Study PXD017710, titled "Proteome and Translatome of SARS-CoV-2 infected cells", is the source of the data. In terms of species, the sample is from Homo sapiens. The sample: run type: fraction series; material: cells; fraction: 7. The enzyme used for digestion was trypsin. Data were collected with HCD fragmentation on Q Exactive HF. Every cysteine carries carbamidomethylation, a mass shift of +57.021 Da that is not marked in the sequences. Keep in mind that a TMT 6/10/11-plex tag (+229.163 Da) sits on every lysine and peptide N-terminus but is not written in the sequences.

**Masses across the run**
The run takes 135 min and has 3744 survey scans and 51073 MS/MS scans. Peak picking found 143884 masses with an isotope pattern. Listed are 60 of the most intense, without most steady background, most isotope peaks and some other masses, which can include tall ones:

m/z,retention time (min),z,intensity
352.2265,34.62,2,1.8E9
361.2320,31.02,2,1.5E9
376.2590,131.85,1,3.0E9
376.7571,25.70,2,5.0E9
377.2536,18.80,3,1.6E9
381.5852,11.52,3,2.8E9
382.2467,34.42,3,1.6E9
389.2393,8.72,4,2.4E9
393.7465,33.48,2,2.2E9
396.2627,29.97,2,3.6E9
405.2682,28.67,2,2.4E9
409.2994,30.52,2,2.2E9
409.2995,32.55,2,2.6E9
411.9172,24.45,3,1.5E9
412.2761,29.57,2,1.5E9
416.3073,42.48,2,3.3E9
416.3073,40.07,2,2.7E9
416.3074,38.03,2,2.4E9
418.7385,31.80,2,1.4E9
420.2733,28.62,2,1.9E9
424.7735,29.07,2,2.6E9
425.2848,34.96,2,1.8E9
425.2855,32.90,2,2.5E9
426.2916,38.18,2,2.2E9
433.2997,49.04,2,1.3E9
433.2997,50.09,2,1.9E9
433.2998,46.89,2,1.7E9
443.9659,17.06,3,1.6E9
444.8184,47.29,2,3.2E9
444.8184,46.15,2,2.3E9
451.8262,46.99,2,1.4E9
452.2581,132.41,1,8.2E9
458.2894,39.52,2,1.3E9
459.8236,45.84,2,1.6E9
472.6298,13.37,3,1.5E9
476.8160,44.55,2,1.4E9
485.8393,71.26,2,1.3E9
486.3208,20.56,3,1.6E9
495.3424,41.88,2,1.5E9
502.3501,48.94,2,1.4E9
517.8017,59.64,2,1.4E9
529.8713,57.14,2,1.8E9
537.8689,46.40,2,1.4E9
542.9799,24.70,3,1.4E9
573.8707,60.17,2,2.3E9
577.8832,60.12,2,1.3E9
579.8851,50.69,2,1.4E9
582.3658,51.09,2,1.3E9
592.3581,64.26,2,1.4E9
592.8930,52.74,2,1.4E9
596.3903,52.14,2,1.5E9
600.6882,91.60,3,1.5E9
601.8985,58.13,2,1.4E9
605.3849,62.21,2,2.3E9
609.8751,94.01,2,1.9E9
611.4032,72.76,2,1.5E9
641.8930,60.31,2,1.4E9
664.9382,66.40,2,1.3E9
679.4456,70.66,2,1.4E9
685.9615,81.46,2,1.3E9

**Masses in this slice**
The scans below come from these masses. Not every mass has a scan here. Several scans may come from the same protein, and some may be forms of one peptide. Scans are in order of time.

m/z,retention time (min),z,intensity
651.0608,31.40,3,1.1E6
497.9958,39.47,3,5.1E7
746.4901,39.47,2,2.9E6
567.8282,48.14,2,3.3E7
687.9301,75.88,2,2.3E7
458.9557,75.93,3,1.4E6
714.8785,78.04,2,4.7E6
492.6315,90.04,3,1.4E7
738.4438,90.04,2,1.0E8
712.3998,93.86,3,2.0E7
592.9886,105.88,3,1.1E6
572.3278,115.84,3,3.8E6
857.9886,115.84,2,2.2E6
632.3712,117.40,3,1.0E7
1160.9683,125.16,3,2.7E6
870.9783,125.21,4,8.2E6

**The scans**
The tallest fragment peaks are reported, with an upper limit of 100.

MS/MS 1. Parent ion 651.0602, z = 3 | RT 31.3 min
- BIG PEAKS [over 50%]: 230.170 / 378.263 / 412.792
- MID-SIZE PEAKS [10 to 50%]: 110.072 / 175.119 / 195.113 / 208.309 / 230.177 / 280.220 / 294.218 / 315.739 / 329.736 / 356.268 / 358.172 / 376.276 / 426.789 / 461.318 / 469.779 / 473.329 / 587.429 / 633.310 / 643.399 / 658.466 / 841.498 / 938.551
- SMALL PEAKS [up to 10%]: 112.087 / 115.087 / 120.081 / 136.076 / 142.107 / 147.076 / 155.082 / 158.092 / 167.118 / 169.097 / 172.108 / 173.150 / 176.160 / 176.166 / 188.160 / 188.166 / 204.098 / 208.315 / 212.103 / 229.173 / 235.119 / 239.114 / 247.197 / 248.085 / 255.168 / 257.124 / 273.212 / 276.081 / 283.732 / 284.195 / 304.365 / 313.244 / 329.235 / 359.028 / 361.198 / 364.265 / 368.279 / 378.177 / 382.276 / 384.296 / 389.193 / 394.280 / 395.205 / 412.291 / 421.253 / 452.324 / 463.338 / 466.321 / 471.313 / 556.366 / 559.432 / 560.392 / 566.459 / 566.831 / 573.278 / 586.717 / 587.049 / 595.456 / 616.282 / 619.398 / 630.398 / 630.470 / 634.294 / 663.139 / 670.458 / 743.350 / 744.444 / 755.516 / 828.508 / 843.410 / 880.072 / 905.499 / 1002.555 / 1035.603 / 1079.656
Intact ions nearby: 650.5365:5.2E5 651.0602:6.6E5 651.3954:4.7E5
Ions assigned: 376.28 = y1 +K, 473.33 = y2 +P, 905.50 = y6, 1002.56 = y7 +P, 587.43 = b1 +K, 294.22 = b1^2, 658.47 = b2 +A, 329.74 = b2^2, 755.52 = b3 +P, 378.26 = b3^2, 426.79 = b4^2 +P, 556.37 = y3-CH4SO, 643.40 = y4-CH4SO, 744.44 = y5-CH4SO, 841.50 = y6-CH4SO, 938.55 = y7-CH4SO, 1035.60 = y8-CH4SO, 559.43 = a1, 630.47 = a2, 230.17 = cleaved tag
Top hit: KAPPPPPTSM[Oxidation]PK, 99%
From: Protein transport protein Sec16A (SEC16A, O15027)

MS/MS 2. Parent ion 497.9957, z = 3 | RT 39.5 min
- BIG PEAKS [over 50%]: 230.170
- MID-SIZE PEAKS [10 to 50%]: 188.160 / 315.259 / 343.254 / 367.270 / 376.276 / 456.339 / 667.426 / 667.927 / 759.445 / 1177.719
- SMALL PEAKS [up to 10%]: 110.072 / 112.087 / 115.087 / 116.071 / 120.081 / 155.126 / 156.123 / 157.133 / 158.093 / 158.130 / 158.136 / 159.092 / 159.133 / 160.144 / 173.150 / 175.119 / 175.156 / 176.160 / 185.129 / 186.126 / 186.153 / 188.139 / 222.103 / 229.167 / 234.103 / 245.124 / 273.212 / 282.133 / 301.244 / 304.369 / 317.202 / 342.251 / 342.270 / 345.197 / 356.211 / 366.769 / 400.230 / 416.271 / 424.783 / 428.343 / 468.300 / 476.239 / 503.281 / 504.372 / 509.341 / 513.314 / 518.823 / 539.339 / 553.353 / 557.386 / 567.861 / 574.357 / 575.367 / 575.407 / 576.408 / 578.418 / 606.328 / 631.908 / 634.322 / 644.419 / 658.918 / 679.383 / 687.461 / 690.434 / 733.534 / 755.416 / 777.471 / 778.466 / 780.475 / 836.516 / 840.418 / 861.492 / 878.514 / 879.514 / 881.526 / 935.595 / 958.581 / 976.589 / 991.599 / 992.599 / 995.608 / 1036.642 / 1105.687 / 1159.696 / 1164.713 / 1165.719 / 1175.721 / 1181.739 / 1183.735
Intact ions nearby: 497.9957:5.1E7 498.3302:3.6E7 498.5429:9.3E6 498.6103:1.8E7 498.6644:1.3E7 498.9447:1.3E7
Ions assigned: 376.28 = y1 +K, 733.53 = y2 +K, 367.27 = y2^2, 424.78 = y3^2 +D, 935.60 = y4 +S, 468.30 = y4^2, 1036.64 = y5 +T, 518.82 = y5^2, 575.37 = y6^2 +I, 343.25 = b1 +L, 456.34 = b2 +I, 557.39 = b3 +T, 644.42 = b4 +S, 759.45 = b5 +D, 416.27 = y3-NH3^2, 315.26 = a1, 428.34 = a2, 230.17 = cleaved tag
Top hit: LITSDKK, 99%
From: Succinate--CoA ligase [ADP-forming] subunit beta, mitochondrial (SUCLA2, Q9P2R7)

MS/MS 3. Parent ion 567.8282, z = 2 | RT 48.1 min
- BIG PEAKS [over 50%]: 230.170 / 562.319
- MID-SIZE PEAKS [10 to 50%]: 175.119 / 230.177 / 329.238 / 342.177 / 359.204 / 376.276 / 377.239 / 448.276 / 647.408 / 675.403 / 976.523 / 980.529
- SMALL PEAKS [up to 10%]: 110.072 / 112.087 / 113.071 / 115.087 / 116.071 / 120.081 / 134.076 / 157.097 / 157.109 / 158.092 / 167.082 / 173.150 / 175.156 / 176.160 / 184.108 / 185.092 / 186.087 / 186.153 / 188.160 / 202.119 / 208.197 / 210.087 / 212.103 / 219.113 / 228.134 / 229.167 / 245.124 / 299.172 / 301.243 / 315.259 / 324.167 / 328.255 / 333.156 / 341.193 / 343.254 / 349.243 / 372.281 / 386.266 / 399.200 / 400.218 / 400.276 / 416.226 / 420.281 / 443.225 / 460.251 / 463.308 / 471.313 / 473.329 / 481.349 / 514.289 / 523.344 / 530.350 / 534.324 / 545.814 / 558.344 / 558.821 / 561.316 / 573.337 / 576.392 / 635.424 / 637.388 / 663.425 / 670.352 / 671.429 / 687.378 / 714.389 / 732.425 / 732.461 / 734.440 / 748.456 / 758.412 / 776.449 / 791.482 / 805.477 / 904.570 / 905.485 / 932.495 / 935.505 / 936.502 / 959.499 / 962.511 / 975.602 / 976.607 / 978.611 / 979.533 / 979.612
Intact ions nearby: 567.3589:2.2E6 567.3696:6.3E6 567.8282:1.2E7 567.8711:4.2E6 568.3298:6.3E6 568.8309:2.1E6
Ions assigned: 175.12 = y1 +R, 359.20 = y3 +PS, 460.25 = y4 +T, 573.34 = y5 +L, 687.38 = y6 +N, 758.41 = y7 +A, 377.24 = b1 +F, 448.28 = b2 +A, 562.32 = b3 +N, 675.40 = b4 +L, 776.45 = b5 +T, 157.11 = y1-H2O, 158.09 = y1-NH3, 245.12 = y2-NH3, 341.19 = y3-H2O, 342.18 = y3-NH3, 443.23 = y4-NH3, 670.35 = y6-NH3, 349.24 = a1, 420.28 = a2, 534.32 = a3, 647.41 = a4, 748.46 = a5, 558.82 = precursor-H2O^2, 299.17 = internal-ANL, 400.22 = internal-ANLT, 112.09 = imm R-NH3, 120.08 = imm F, 230.17 = cleaved tag
Top hit: FANLTPSR, 99%
From: Protein transport protein Sec16A (SEC16A, O15027)

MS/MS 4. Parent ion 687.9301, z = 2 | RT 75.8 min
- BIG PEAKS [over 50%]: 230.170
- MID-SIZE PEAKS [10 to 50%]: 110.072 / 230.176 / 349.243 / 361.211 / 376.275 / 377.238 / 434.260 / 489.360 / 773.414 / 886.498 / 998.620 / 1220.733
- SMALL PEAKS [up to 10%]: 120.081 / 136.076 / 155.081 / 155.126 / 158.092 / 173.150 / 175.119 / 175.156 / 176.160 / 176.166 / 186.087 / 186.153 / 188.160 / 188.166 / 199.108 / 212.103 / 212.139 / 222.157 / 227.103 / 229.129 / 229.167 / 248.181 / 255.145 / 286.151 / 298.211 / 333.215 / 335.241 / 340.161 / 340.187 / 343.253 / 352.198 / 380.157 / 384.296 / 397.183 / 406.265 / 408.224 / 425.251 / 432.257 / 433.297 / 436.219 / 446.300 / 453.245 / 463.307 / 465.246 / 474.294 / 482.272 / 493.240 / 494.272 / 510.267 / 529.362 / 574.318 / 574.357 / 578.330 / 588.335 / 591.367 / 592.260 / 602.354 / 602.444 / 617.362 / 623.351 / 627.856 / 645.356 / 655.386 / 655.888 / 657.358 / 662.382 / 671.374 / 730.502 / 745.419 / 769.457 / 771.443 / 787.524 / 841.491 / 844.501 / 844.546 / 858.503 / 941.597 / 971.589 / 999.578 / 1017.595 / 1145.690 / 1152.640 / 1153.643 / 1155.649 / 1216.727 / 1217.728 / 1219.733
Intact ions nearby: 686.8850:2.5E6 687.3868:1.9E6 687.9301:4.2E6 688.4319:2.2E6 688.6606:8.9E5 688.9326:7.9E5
Ions assigned: 376.28 = y1 +K, 489.36 = y2 +I, 602.44 = y3 +L, 730.50 = y4 +Q, 787.52 = y5 +G, 844.55 = y6 +G, 941.60 = y7 +P, 998.62 = y8 +G, 377.24 = b1 +F, 434.26 = b2 +G, 588.34 = b4 +PG, 645.36 = b5 +G, 773.41 = b6 +Q, 886.50 = b7 +L, 999.58 = b8 +I, 349.24 = a1, 406.27 = a2, 617.36 = a5, 745.42 = a6, 858.50 = a7, 971.59 = a8, 212.10 = internal-GPG, 340.16 = internal-PGGQ, 453.25 = internal-PGGQL, 120.08 = imm F, 230.17 = cleaved tag
Top hit: FGPGGQLIK, 99%
From: Protein transport protein Sec16A (SEC16A, O15027)

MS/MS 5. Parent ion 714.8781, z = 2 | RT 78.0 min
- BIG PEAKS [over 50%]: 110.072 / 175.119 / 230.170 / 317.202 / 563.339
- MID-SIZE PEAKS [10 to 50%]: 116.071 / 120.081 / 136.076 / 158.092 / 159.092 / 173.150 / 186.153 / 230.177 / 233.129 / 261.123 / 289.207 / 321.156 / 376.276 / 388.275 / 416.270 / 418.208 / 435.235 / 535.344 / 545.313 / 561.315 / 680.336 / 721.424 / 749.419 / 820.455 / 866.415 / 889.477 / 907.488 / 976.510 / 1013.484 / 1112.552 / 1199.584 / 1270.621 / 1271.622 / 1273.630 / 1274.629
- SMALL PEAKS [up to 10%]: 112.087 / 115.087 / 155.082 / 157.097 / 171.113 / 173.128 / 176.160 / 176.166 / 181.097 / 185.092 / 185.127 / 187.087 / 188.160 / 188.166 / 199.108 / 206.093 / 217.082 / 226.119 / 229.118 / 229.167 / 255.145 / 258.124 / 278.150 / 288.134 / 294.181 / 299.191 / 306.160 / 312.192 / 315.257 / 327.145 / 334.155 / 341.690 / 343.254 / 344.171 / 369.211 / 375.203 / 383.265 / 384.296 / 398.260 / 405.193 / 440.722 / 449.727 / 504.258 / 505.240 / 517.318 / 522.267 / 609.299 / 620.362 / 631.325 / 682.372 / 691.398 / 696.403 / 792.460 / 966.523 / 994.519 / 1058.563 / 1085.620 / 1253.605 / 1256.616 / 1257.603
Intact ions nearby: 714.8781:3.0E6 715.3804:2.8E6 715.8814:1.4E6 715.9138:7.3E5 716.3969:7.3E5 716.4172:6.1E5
Ions assigned: 175.12 = y1 +R, 435.24 = y3 +PY, 522.27 = y4 +S, 609.30 = y5 +S, 680.34 = y6 +A, 866.42 = y7 +W, 1013.48 = y8 +F, 1112.55 = y9 +V, 317.20 = b1 +S, 416.27 = b2 +V, 563.34 = b3 +F, 749.42 = b4 +W, 820.46 = b5 +A, 907.49 = b6 +S, 994.52 = b7 +S, 158.09 = y1-NH3, 321.16 = y2-NH3, 418.21 = y3-NH3, 504.26 = y4-H2O, 505.24 = y4-NH3, 398.26 = b2-H2O, 889.48 = b6-H2O, 976.51 = b7-H2O, 289.21 = a1, 388.28 = a2, 535.34 = a3, 721.42 = a4, 792.46 = a5, 966.52 = a7, 157.10 = internal-SP-CO, 185.09 = internal-SP, 233.13 = internal-PY-CO, 258.12 = internal-WA, 261.12 = internal-PY, 306.16 = internal-FW-CO, 334.16 = internal-FW, 405.19 = internal-FWA, 112.09 = imm R-NH3, 120.08 = imm F, 136.08 = imm Y, 159.09 = imm W, 230.17 = cleaved tag
Top hit: SVFWASSPYR, 99%
From: Protein transport protein Sec16A (SEC16A, O15027)

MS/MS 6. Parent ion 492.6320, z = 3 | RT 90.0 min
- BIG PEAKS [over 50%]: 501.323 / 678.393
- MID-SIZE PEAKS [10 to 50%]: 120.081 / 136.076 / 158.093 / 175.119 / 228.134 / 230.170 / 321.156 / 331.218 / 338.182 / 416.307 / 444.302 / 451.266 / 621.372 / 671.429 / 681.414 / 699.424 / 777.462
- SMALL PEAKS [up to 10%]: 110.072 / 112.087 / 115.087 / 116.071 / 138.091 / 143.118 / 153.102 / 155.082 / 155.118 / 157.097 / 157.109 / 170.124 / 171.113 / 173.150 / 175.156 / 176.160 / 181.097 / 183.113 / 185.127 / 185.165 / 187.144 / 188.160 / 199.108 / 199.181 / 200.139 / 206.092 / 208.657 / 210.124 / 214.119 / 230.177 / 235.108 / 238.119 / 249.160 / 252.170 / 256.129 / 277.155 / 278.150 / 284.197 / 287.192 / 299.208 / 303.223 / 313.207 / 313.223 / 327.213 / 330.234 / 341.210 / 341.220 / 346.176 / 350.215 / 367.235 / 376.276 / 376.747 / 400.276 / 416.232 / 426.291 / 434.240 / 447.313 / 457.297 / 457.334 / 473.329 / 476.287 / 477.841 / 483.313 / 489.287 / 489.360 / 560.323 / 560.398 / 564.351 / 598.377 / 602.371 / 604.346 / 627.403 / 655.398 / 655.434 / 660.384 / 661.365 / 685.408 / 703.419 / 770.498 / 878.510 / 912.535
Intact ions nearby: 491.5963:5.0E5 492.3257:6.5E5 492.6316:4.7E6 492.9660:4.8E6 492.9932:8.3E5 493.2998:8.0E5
Ions assigned: 175.12 = y1 +R, 338.18 = y2 +Y, 451.27 = y3 +L, 564.35 = y4 +L, 621.37 = y5 +G, 678.39 = y6 +G, 777.46 = y7 +V, 878.51 = y8 +T, 331.22 = b1 +T, 444.30 = b2 +L, 501.32 = b3 +G, 598.38 = b4 +P, 699.42 = b5 +T, 912.54 = b8 +VGG, 157.11 = y1-H2O, 158.09 = y1-NH3, 321.16 = y2-NH3, 434.24 = y3-NH3, 604.35 = y5-NH3, 661.37 = y6-NH3, 426.29 = b2-H2O, 483.31 = b3-H2O, 681.41 = b5-H2O, 303.22 = a1, 416.31 = a2, 473.33 = a3, 671.43 = a5, 143.12 = internal-LG-CO, 155.08 = internal-GP, 157.10 = internal-VG, 171.11 = internal-LG, 181.10 = internal-PT-H2O, 199.11 = internal-PT, 214.12 = internal-VGG, 228.13 = internal-GGL, 238.12 = internal-GPT-H2O, 249.16 = internal-LY-CO, 256.13 = internal-GPT, 277.16 = internal-LY, 284.20 = internal-GLL, 341.22 = internal-GGLL, 112.09 = imm R-NH3, 136.08 = imm Y, 230.17 = cleaved tag
Top hit: TLGPTVGGLLYR, 99%
From: Solute carrier family 67 member A1 (SLC67A1, Q96BI1)

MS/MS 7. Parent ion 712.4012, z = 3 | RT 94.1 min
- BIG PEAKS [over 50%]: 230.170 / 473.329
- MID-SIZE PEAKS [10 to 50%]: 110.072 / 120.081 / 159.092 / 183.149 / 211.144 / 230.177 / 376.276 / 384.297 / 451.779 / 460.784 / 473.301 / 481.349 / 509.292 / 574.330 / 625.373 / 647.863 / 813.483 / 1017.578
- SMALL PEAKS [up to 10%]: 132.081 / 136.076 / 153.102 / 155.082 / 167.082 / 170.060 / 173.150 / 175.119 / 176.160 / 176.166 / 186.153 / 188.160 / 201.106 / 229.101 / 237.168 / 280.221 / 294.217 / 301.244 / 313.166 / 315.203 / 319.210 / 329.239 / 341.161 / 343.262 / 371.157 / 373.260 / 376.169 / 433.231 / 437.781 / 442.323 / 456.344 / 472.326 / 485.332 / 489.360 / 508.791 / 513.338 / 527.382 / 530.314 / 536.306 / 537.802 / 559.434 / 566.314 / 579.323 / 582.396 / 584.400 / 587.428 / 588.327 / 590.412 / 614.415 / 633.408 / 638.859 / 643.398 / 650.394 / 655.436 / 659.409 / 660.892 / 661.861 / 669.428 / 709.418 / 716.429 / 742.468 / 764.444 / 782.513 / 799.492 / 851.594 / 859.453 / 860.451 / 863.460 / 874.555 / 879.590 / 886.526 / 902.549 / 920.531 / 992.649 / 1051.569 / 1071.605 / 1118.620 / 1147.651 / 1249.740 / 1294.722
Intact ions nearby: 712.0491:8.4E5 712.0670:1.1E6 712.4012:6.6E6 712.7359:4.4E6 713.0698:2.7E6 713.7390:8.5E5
Ions assigned: 376.28 = y1 +K, 473.33 = y2 +P, 237.17 = y2^2, 659.41 = y3 +W, 716.43 = y4 +G, 813.48 = y5 +P, 1118.62 = y8 +GTF, 587.43 = b1 +K, 294.22 = b1^2, 902.55 = b3 +WE, 451.78 = b3^2, 1017.58 = b4 +N[Deamidated], 509.29 = b4^2, 537.80 = b5^2 +G, 588.33 = b6^2 +T, 661.86 = b7^2 +F, 579.32 = b6-H2O^2, 559.43 = a1, 874.56 = a3, 341.16 = internal-PGW, 120.08 = imm F, 159.09 = imm W, 230.17 = cleaved tag
Top hit: KWEN[Deamidated]GTFPGWPK, 99%
From: Splicing factor 3A subunit 3 (SF3A3, Q12874)

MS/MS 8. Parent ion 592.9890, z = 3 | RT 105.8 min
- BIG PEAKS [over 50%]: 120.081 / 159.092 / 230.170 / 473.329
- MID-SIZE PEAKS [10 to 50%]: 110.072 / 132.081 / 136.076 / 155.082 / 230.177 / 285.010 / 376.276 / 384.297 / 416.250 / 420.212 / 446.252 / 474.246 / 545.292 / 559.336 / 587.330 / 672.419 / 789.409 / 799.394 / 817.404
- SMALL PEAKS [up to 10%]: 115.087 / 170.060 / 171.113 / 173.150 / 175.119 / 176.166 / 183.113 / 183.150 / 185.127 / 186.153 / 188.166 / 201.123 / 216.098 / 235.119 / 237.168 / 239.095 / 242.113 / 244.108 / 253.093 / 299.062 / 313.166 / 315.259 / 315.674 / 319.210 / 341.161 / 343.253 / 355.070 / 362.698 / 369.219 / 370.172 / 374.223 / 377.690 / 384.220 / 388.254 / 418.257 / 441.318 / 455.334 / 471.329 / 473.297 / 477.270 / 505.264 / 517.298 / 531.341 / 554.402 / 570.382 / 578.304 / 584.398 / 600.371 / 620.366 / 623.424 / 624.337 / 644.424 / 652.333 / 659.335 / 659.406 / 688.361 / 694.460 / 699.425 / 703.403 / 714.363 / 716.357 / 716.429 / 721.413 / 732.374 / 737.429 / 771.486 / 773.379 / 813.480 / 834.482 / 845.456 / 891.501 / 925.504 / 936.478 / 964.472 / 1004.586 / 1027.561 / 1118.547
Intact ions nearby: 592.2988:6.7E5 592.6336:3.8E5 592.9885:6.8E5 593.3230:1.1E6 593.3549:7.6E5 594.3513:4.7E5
Against scan 7, this peptide measures about 358.24 Da lighter. The peaks in common include that scan's y1, y2, y2^2, y3, y4 and y5. Shifted by that mass: scan 7's b4 to 659.34 (b3 here).
Ions assigned: 376.28 = y1 +K, 473.33 = y2 +P, 237.17 = y2^2, 659.41 = y3 +W, 716.43 = y4 +G, 813.48 = y5 +P, 416.25 = b1 +W, 545.29 = b2 +E, 659.34 = b3 +N, 716.36 = b4 +G, 817.40 = b5 +T, 964.47 = b6 +F, 1118.55 = b8 +PG, 799.39 = b5-H2O, 388.25 = a1, 517.30 = a2, 688.36 = a4, 789.41 = a5, 936.48 = a6, 155.08 = internal-PG, 244.11 = internal-GW, 341.16 = internal-PGW, 120.08 = imm F, 159.09 = imm W, 230.17 = cleaved tag
Top hit: WENGTFPGWPK, 99%
From: Splicing factor 3A subunit 3 (SF3A3, Q12874)

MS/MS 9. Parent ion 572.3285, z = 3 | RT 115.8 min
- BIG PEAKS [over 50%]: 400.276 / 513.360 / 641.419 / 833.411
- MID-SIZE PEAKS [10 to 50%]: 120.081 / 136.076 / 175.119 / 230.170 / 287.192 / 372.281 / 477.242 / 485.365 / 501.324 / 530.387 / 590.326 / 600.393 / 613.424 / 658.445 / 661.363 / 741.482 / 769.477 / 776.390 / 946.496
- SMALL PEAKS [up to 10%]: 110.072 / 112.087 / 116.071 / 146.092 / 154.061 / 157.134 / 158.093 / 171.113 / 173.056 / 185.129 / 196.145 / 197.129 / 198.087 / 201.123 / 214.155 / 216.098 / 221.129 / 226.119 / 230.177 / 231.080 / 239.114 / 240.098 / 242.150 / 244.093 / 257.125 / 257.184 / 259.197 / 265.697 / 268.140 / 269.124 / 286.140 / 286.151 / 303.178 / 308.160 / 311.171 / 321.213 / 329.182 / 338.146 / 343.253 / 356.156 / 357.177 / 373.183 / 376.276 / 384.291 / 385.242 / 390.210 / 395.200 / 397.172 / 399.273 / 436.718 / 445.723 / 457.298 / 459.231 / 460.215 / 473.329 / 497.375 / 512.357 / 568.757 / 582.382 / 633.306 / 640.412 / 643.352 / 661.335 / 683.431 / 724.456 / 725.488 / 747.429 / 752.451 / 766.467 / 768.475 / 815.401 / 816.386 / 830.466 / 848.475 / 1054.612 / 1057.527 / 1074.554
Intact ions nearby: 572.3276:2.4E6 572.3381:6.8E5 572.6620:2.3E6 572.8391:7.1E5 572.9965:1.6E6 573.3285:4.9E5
Ions assigned: 175.12 = y1 +R, 303.18 = y2 +Q, 390.21 = y3 +S, 477.24 = y4 +S, 590.33 = y5 +L, 661.36 = y6 +A, 776.39 = y7 +D, 833.41 = y8 +G, 946.50 = y9 +I, 1074.55 = y10 +Q, 287.19 = b1 +G, 400.28 = b2 +L, 513.36 = b3 +L, 641.42 = b4 +Q, 769.48 = b5 +Q, 1054.61 = b8 +IGD, 158.09 = y1-NH3, 286.15 = y2-NH3, 373.18 = y3-NH3, 459.23 = y4-H2O, 460.22 = y4-NH3, 643.35 = y6-H2O, 815.40 = y8-H2O, 816.39 = y8-NH3, 1057.53 = y10-NH3, 752.45 = b5-NH3, 259.20 = a1, 372.28 = a2, 485.37 = a3, 613.42 = a4, 741.48 = a5, 157.13 = internal-AL-CO, 171.11 = internal-IG, 173.06 = internal-GD, 185.13 = internal-AL, 198.09 = internal-SQ-H2O, 201.12 = internal-LS, 214.16 = internal-LQ-CO, 216.10 = internal-SQ, 242.15 = internal-LQ, 244.09 = internal-GDA, 257.13 = internal-QQ, 286.14 = internal-IGD, 357.18 = internal-IGDA, 112.09 = imm R-NH3, 230.17 = cleaved tag
Top hit: GLLQQIGDALSSQR, 99%
From: Alpha-1,3-mannosyl-glycoprotein 2-beta-N-acetylglucosaminyltransferase (MGAT1, P26572)

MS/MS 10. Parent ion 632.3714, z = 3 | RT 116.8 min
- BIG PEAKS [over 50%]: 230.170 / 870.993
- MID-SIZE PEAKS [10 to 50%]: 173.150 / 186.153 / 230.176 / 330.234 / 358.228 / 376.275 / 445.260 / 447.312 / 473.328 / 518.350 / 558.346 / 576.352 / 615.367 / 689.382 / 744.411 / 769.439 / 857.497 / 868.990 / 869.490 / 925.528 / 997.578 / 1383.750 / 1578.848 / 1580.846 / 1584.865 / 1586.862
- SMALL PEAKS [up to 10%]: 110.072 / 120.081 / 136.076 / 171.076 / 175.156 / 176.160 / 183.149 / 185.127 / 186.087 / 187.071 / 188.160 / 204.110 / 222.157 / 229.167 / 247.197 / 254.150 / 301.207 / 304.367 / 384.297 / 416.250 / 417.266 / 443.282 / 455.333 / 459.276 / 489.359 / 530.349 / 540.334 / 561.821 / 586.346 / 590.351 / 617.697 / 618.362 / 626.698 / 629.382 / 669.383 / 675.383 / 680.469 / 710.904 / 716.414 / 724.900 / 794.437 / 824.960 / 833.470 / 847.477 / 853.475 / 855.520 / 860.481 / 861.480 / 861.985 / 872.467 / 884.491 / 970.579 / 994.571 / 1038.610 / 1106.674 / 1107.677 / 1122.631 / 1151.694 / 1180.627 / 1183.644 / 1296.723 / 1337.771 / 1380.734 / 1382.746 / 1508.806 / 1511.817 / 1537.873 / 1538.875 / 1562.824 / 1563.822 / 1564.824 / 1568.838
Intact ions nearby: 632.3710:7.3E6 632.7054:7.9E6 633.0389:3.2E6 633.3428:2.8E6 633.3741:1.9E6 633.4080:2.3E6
Ions assigned: nothing assigned
Top hit: no reliable match

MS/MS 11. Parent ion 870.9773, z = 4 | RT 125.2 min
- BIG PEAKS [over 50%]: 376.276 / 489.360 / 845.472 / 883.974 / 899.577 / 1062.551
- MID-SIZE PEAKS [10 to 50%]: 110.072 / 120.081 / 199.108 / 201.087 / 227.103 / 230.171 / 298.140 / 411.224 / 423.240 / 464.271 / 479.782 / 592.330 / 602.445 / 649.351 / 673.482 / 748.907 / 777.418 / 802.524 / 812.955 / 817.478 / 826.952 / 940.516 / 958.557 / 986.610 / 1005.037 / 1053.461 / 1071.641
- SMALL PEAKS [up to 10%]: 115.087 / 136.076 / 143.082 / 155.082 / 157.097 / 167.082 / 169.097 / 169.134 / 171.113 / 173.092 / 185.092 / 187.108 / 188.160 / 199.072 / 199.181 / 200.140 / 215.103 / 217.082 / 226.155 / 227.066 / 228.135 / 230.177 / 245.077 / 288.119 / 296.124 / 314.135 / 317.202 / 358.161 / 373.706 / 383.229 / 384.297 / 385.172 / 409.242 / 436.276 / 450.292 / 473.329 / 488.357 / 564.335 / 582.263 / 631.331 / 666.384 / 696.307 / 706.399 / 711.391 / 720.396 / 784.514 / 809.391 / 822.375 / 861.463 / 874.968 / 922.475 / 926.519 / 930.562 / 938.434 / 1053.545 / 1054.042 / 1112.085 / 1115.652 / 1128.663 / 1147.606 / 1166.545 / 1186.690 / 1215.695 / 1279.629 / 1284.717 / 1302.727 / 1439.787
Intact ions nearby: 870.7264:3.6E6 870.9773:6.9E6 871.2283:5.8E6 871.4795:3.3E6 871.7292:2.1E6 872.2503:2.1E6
Ions assigned: 376.28 = y1 +K, 489.36 = y2 +I, 602.45 = y3 +I, 673.48 = y4 +A, 802.52 = y5 +E, 899.58 = y6 +P, 450.29 = y6^2, 986.61 = y7 +S, 1115.65 = y8 +E, 1186.69 = y9 +A, 317.20 = b1 +S, 464.27 = b2 +F, 592.33 = b3 +Q, 649.35 = b4 +G, 845.47 = b6 +PV, 958.56 = b7 +L, 1071.64 = b8 +I, 1128.66 = b9 +G, 1215.70 = b10 +S, 1302.73 = b11 +S, 1439.79 = b12 +H, 720.40 = b12^2, 748.91 = b13^2 +G, 777.42 = b14^2 +G, 826.95 = b15^2 +V, 883.97 = b16^2 +N, 940.52 = b17^2 +I, 1005.04 = b18^2 +E, 1062.55 = b19^2 +D, 1112.09 = b20^2 +V, 1147.61 = b21^2 +A, 784.51 = y5-H2O, 1284.72 = b11-H2O, 711.39 = b12-H2O^2, 874.97 = b16-H2O^2, 1053.55 = b19-H2O^2, 1054.04 = b19-NH3^2, 436.28 = a2, 564.34 = a3, 817.48 = a6, 930.56 = a7, 115.09 = internal-AA-CO, 143.08 = internal-AA, 155.08 = internal-GP, 157.10 = internal-GV, 167.08 = internal-SP-H2O, 171.11 = internal-IG, 173.09 = internal-AE-CO, 185.09 = internal-SP, 187.11 = internal-DV-CO, 199.07 = internal-ES-H2O, 199.11 = internal-PE-CO, 200.14 = internal-NI-CO, 201.09 = internal-AE, 215.10 = internal-DV, 217.08 = internal-ES, 227.07 = internal-ED-H2O, 227.10 = internal-PE, 228.14 = internal-NI, 245.08 = internal-ED, 288.12 = internal-AES, 296.12 = internal-ESP-H2O, 298.14 = internal-PEA, 314.14 = internal-ESP, 358.16 = internal-IED, 385.17 = internal-AESP, 411.22 = internal-PEAI, 110.07 = imm H, 120.08 = imm F, 230.17 = cleaved tag
Top hit: SFQGPVLIGSSHGGVNIEDVAAESPEAIIK at M+1, 99%
From: Succinate--CoA ligase [ADP-forming] subunit beta, mitochondrial (SUCLA2, Q9P2R7)

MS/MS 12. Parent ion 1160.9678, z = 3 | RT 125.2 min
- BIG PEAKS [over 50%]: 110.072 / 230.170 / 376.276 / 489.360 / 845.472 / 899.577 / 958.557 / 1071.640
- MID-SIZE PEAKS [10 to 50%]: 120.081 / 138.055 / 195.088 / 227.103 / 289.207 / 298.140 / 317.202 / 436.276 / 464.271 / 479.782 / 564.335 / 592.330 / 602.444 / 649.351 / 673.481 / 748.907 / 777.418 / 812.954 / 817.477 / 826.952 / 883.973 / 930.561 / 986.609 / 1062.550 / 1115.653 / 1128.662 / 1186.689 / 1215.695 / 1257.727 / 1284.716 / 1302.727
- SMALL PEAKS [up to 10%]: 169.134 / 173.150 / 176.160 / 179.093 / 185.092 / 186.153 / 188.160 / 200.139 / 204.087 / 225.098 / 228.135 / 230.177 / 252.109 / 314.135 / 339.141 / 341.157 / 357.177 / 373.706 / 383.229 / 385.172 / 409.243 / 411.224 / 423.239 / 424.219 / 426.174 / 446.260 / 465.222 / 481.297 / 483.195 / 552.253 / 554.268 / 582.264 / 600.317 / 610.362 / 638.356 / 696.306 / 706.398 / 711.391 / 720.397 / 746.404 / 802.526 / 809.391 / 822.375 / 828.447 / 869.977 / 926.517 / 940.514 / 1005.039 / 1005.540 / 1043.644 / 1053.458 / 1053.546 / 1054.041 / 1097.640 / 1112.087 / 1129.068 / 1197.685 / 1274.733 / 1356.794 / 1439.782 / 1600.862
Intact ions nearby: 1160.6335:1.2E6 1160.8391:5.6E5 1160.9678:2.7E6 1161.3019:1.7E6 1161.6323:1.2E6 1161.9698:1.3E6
Ions assigned: 376.28 = y1 +K, 489.36 = y2 +I, 602.44 = y3 +I, 673.48 = y4 +A, 802.53 = y5 +E, 899.58 = y6 +P, 986.61 = y7 +S, 1115.65 = y8 +E, 1186.69 = y9 +A, 1257.73 = y10 +A, 1356.79 = y11 +V, 1600.86 = y13 +ED, 317.20 = b1 +S, 464.27 = b2 +F, 592.33 = b3 +Q, 649.35 = b4 +G, 746.40 = b5 +P, 845.47 = b6 +V, 958.56 = b7 +L, 1071.64 = b8 +I, 1128.66 = b9 +G, 1215.70 = b10 +S, 1302.73 = b11 +S, 1439.78 = b12 +H, 720.40 = b12^2, 748.91 = b13^2 +G, 777.42 = b14^2 +G, 826.95 = b15^2 +V, 883.97 = b16^2 +N, 940.51 = b17^2 +I, 1005.04 = b18^2 +E, 1062.55 = b19^2 +D, 1112.09 = b20^2 +V, 1097.64 = y8-H2O, 446.26 = b2-H2O, 828.45 = b6-NH3, 1197.69 = b10-H2O, 1284.72 = b11-H2O, 711.39 = b12-H2O^2, 1053.55 = b19-H2O^2, 1054.04 = b19-NH3^2, 289.21 = a1, 436.28 = a2, 564.34 = a3, 817.48 = a6, 930.56 = a7, 1043.64 = a8, 1274.73 = a11, 185.09 = internal-SP, 195.09 = internal-HG, 200.14 = internal-NI-CO, 225.10 = internal-SH, 227.10 = internal-PE, 228.14 = internal-NI, 252.11 = internal-HGG, 298.14 = internal-PEA, 314.14 = internal-ESP, 339.14 = internal-SHGG, 357.18 = internal-NIE, 385.17 = internal-AESP, 411.22 = internal-PEAI, 110.07 = imm H, 120.08 = imm F, 230.17 = cleaved tag, 1005.54 = b18^2 isotope
Top hit: SFQGPVLIGSSHGGVNIEDVAAESPEAIIK at M+1, 99%
From: Succinate--CoA ligase [ADP-forming] subunit beta, mitochondrial (SUCLA2, Q9P2R7)

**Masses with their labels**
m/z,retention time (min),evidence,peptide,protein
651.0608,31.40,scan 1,KAPPPPPTSM[Oxidation]PK,SEC16A
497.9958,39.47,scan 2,LITSDKK,SUCLA2
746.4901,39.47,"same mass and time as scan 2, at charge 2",LITSDKK,SUCLA2
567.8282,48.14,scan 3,FANLTPSR,SEC16A
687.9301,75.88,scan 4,FGPGGQLIK,SEC16A
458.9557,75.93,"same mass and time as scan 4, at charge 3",FGPGGQLIK,SEC16A
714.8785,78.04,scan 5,SVFWASSPYR,SEC16A
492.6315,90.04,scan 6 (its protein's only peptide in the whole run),TLGPTVGGLLYR,SLC67A1 (rests on one peptide)
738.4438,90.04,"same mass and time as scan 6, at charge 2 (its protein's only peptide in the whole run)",TLGPTVGGLLYR,SLC67A1 (rests on one peptide)
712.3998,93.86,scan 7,KWEN[Deamidated]GTFPGWPK,SF3A3
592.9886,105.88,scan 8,WENGTFPGWPK,SF3A3
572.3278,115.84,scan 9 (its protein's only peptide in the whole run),GLLQQIGDALSSQR,MGAT1 (rests on one peptide)
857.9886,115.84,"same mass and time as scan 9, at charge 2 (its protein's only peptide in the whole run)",GLLQQIGDALSSQR,MGAT1 (rests on one peptide)
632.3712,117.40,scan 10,unknown,-
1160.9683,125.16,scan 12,SFQGPVLIGSSHGGVNIEDVAAESPEAIIK at M+1,SUCLA2
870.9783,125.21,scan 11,SFQGPVLIGSSHGGVNIEDVAAESPEAIIK at M+1,SUCLA2

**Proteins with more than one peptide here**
- Scans 1, 3, 4 and 5: 4 peptides of Protein transport protein Sec16A (SEC16A, O15027). These scans cover residues 23-32, 1454-1462, 2050-2057 and 2151-2162 of its 2357 residues.
- Scans 2, 11 and 12: 2 peptides of Succinate--CoA ligase [ADP-forming] subunit beta, mitochondrial (SUCLA2, Q9P2R7). These scans cover residues 176-205 and 363-369 of its 463 residues.
- Scans 7 and 8: 2 peptides of Splicing factor 3A subunit 3 (SF3A3, Q12874). These scans cover residues 220-231 of its 501 residues.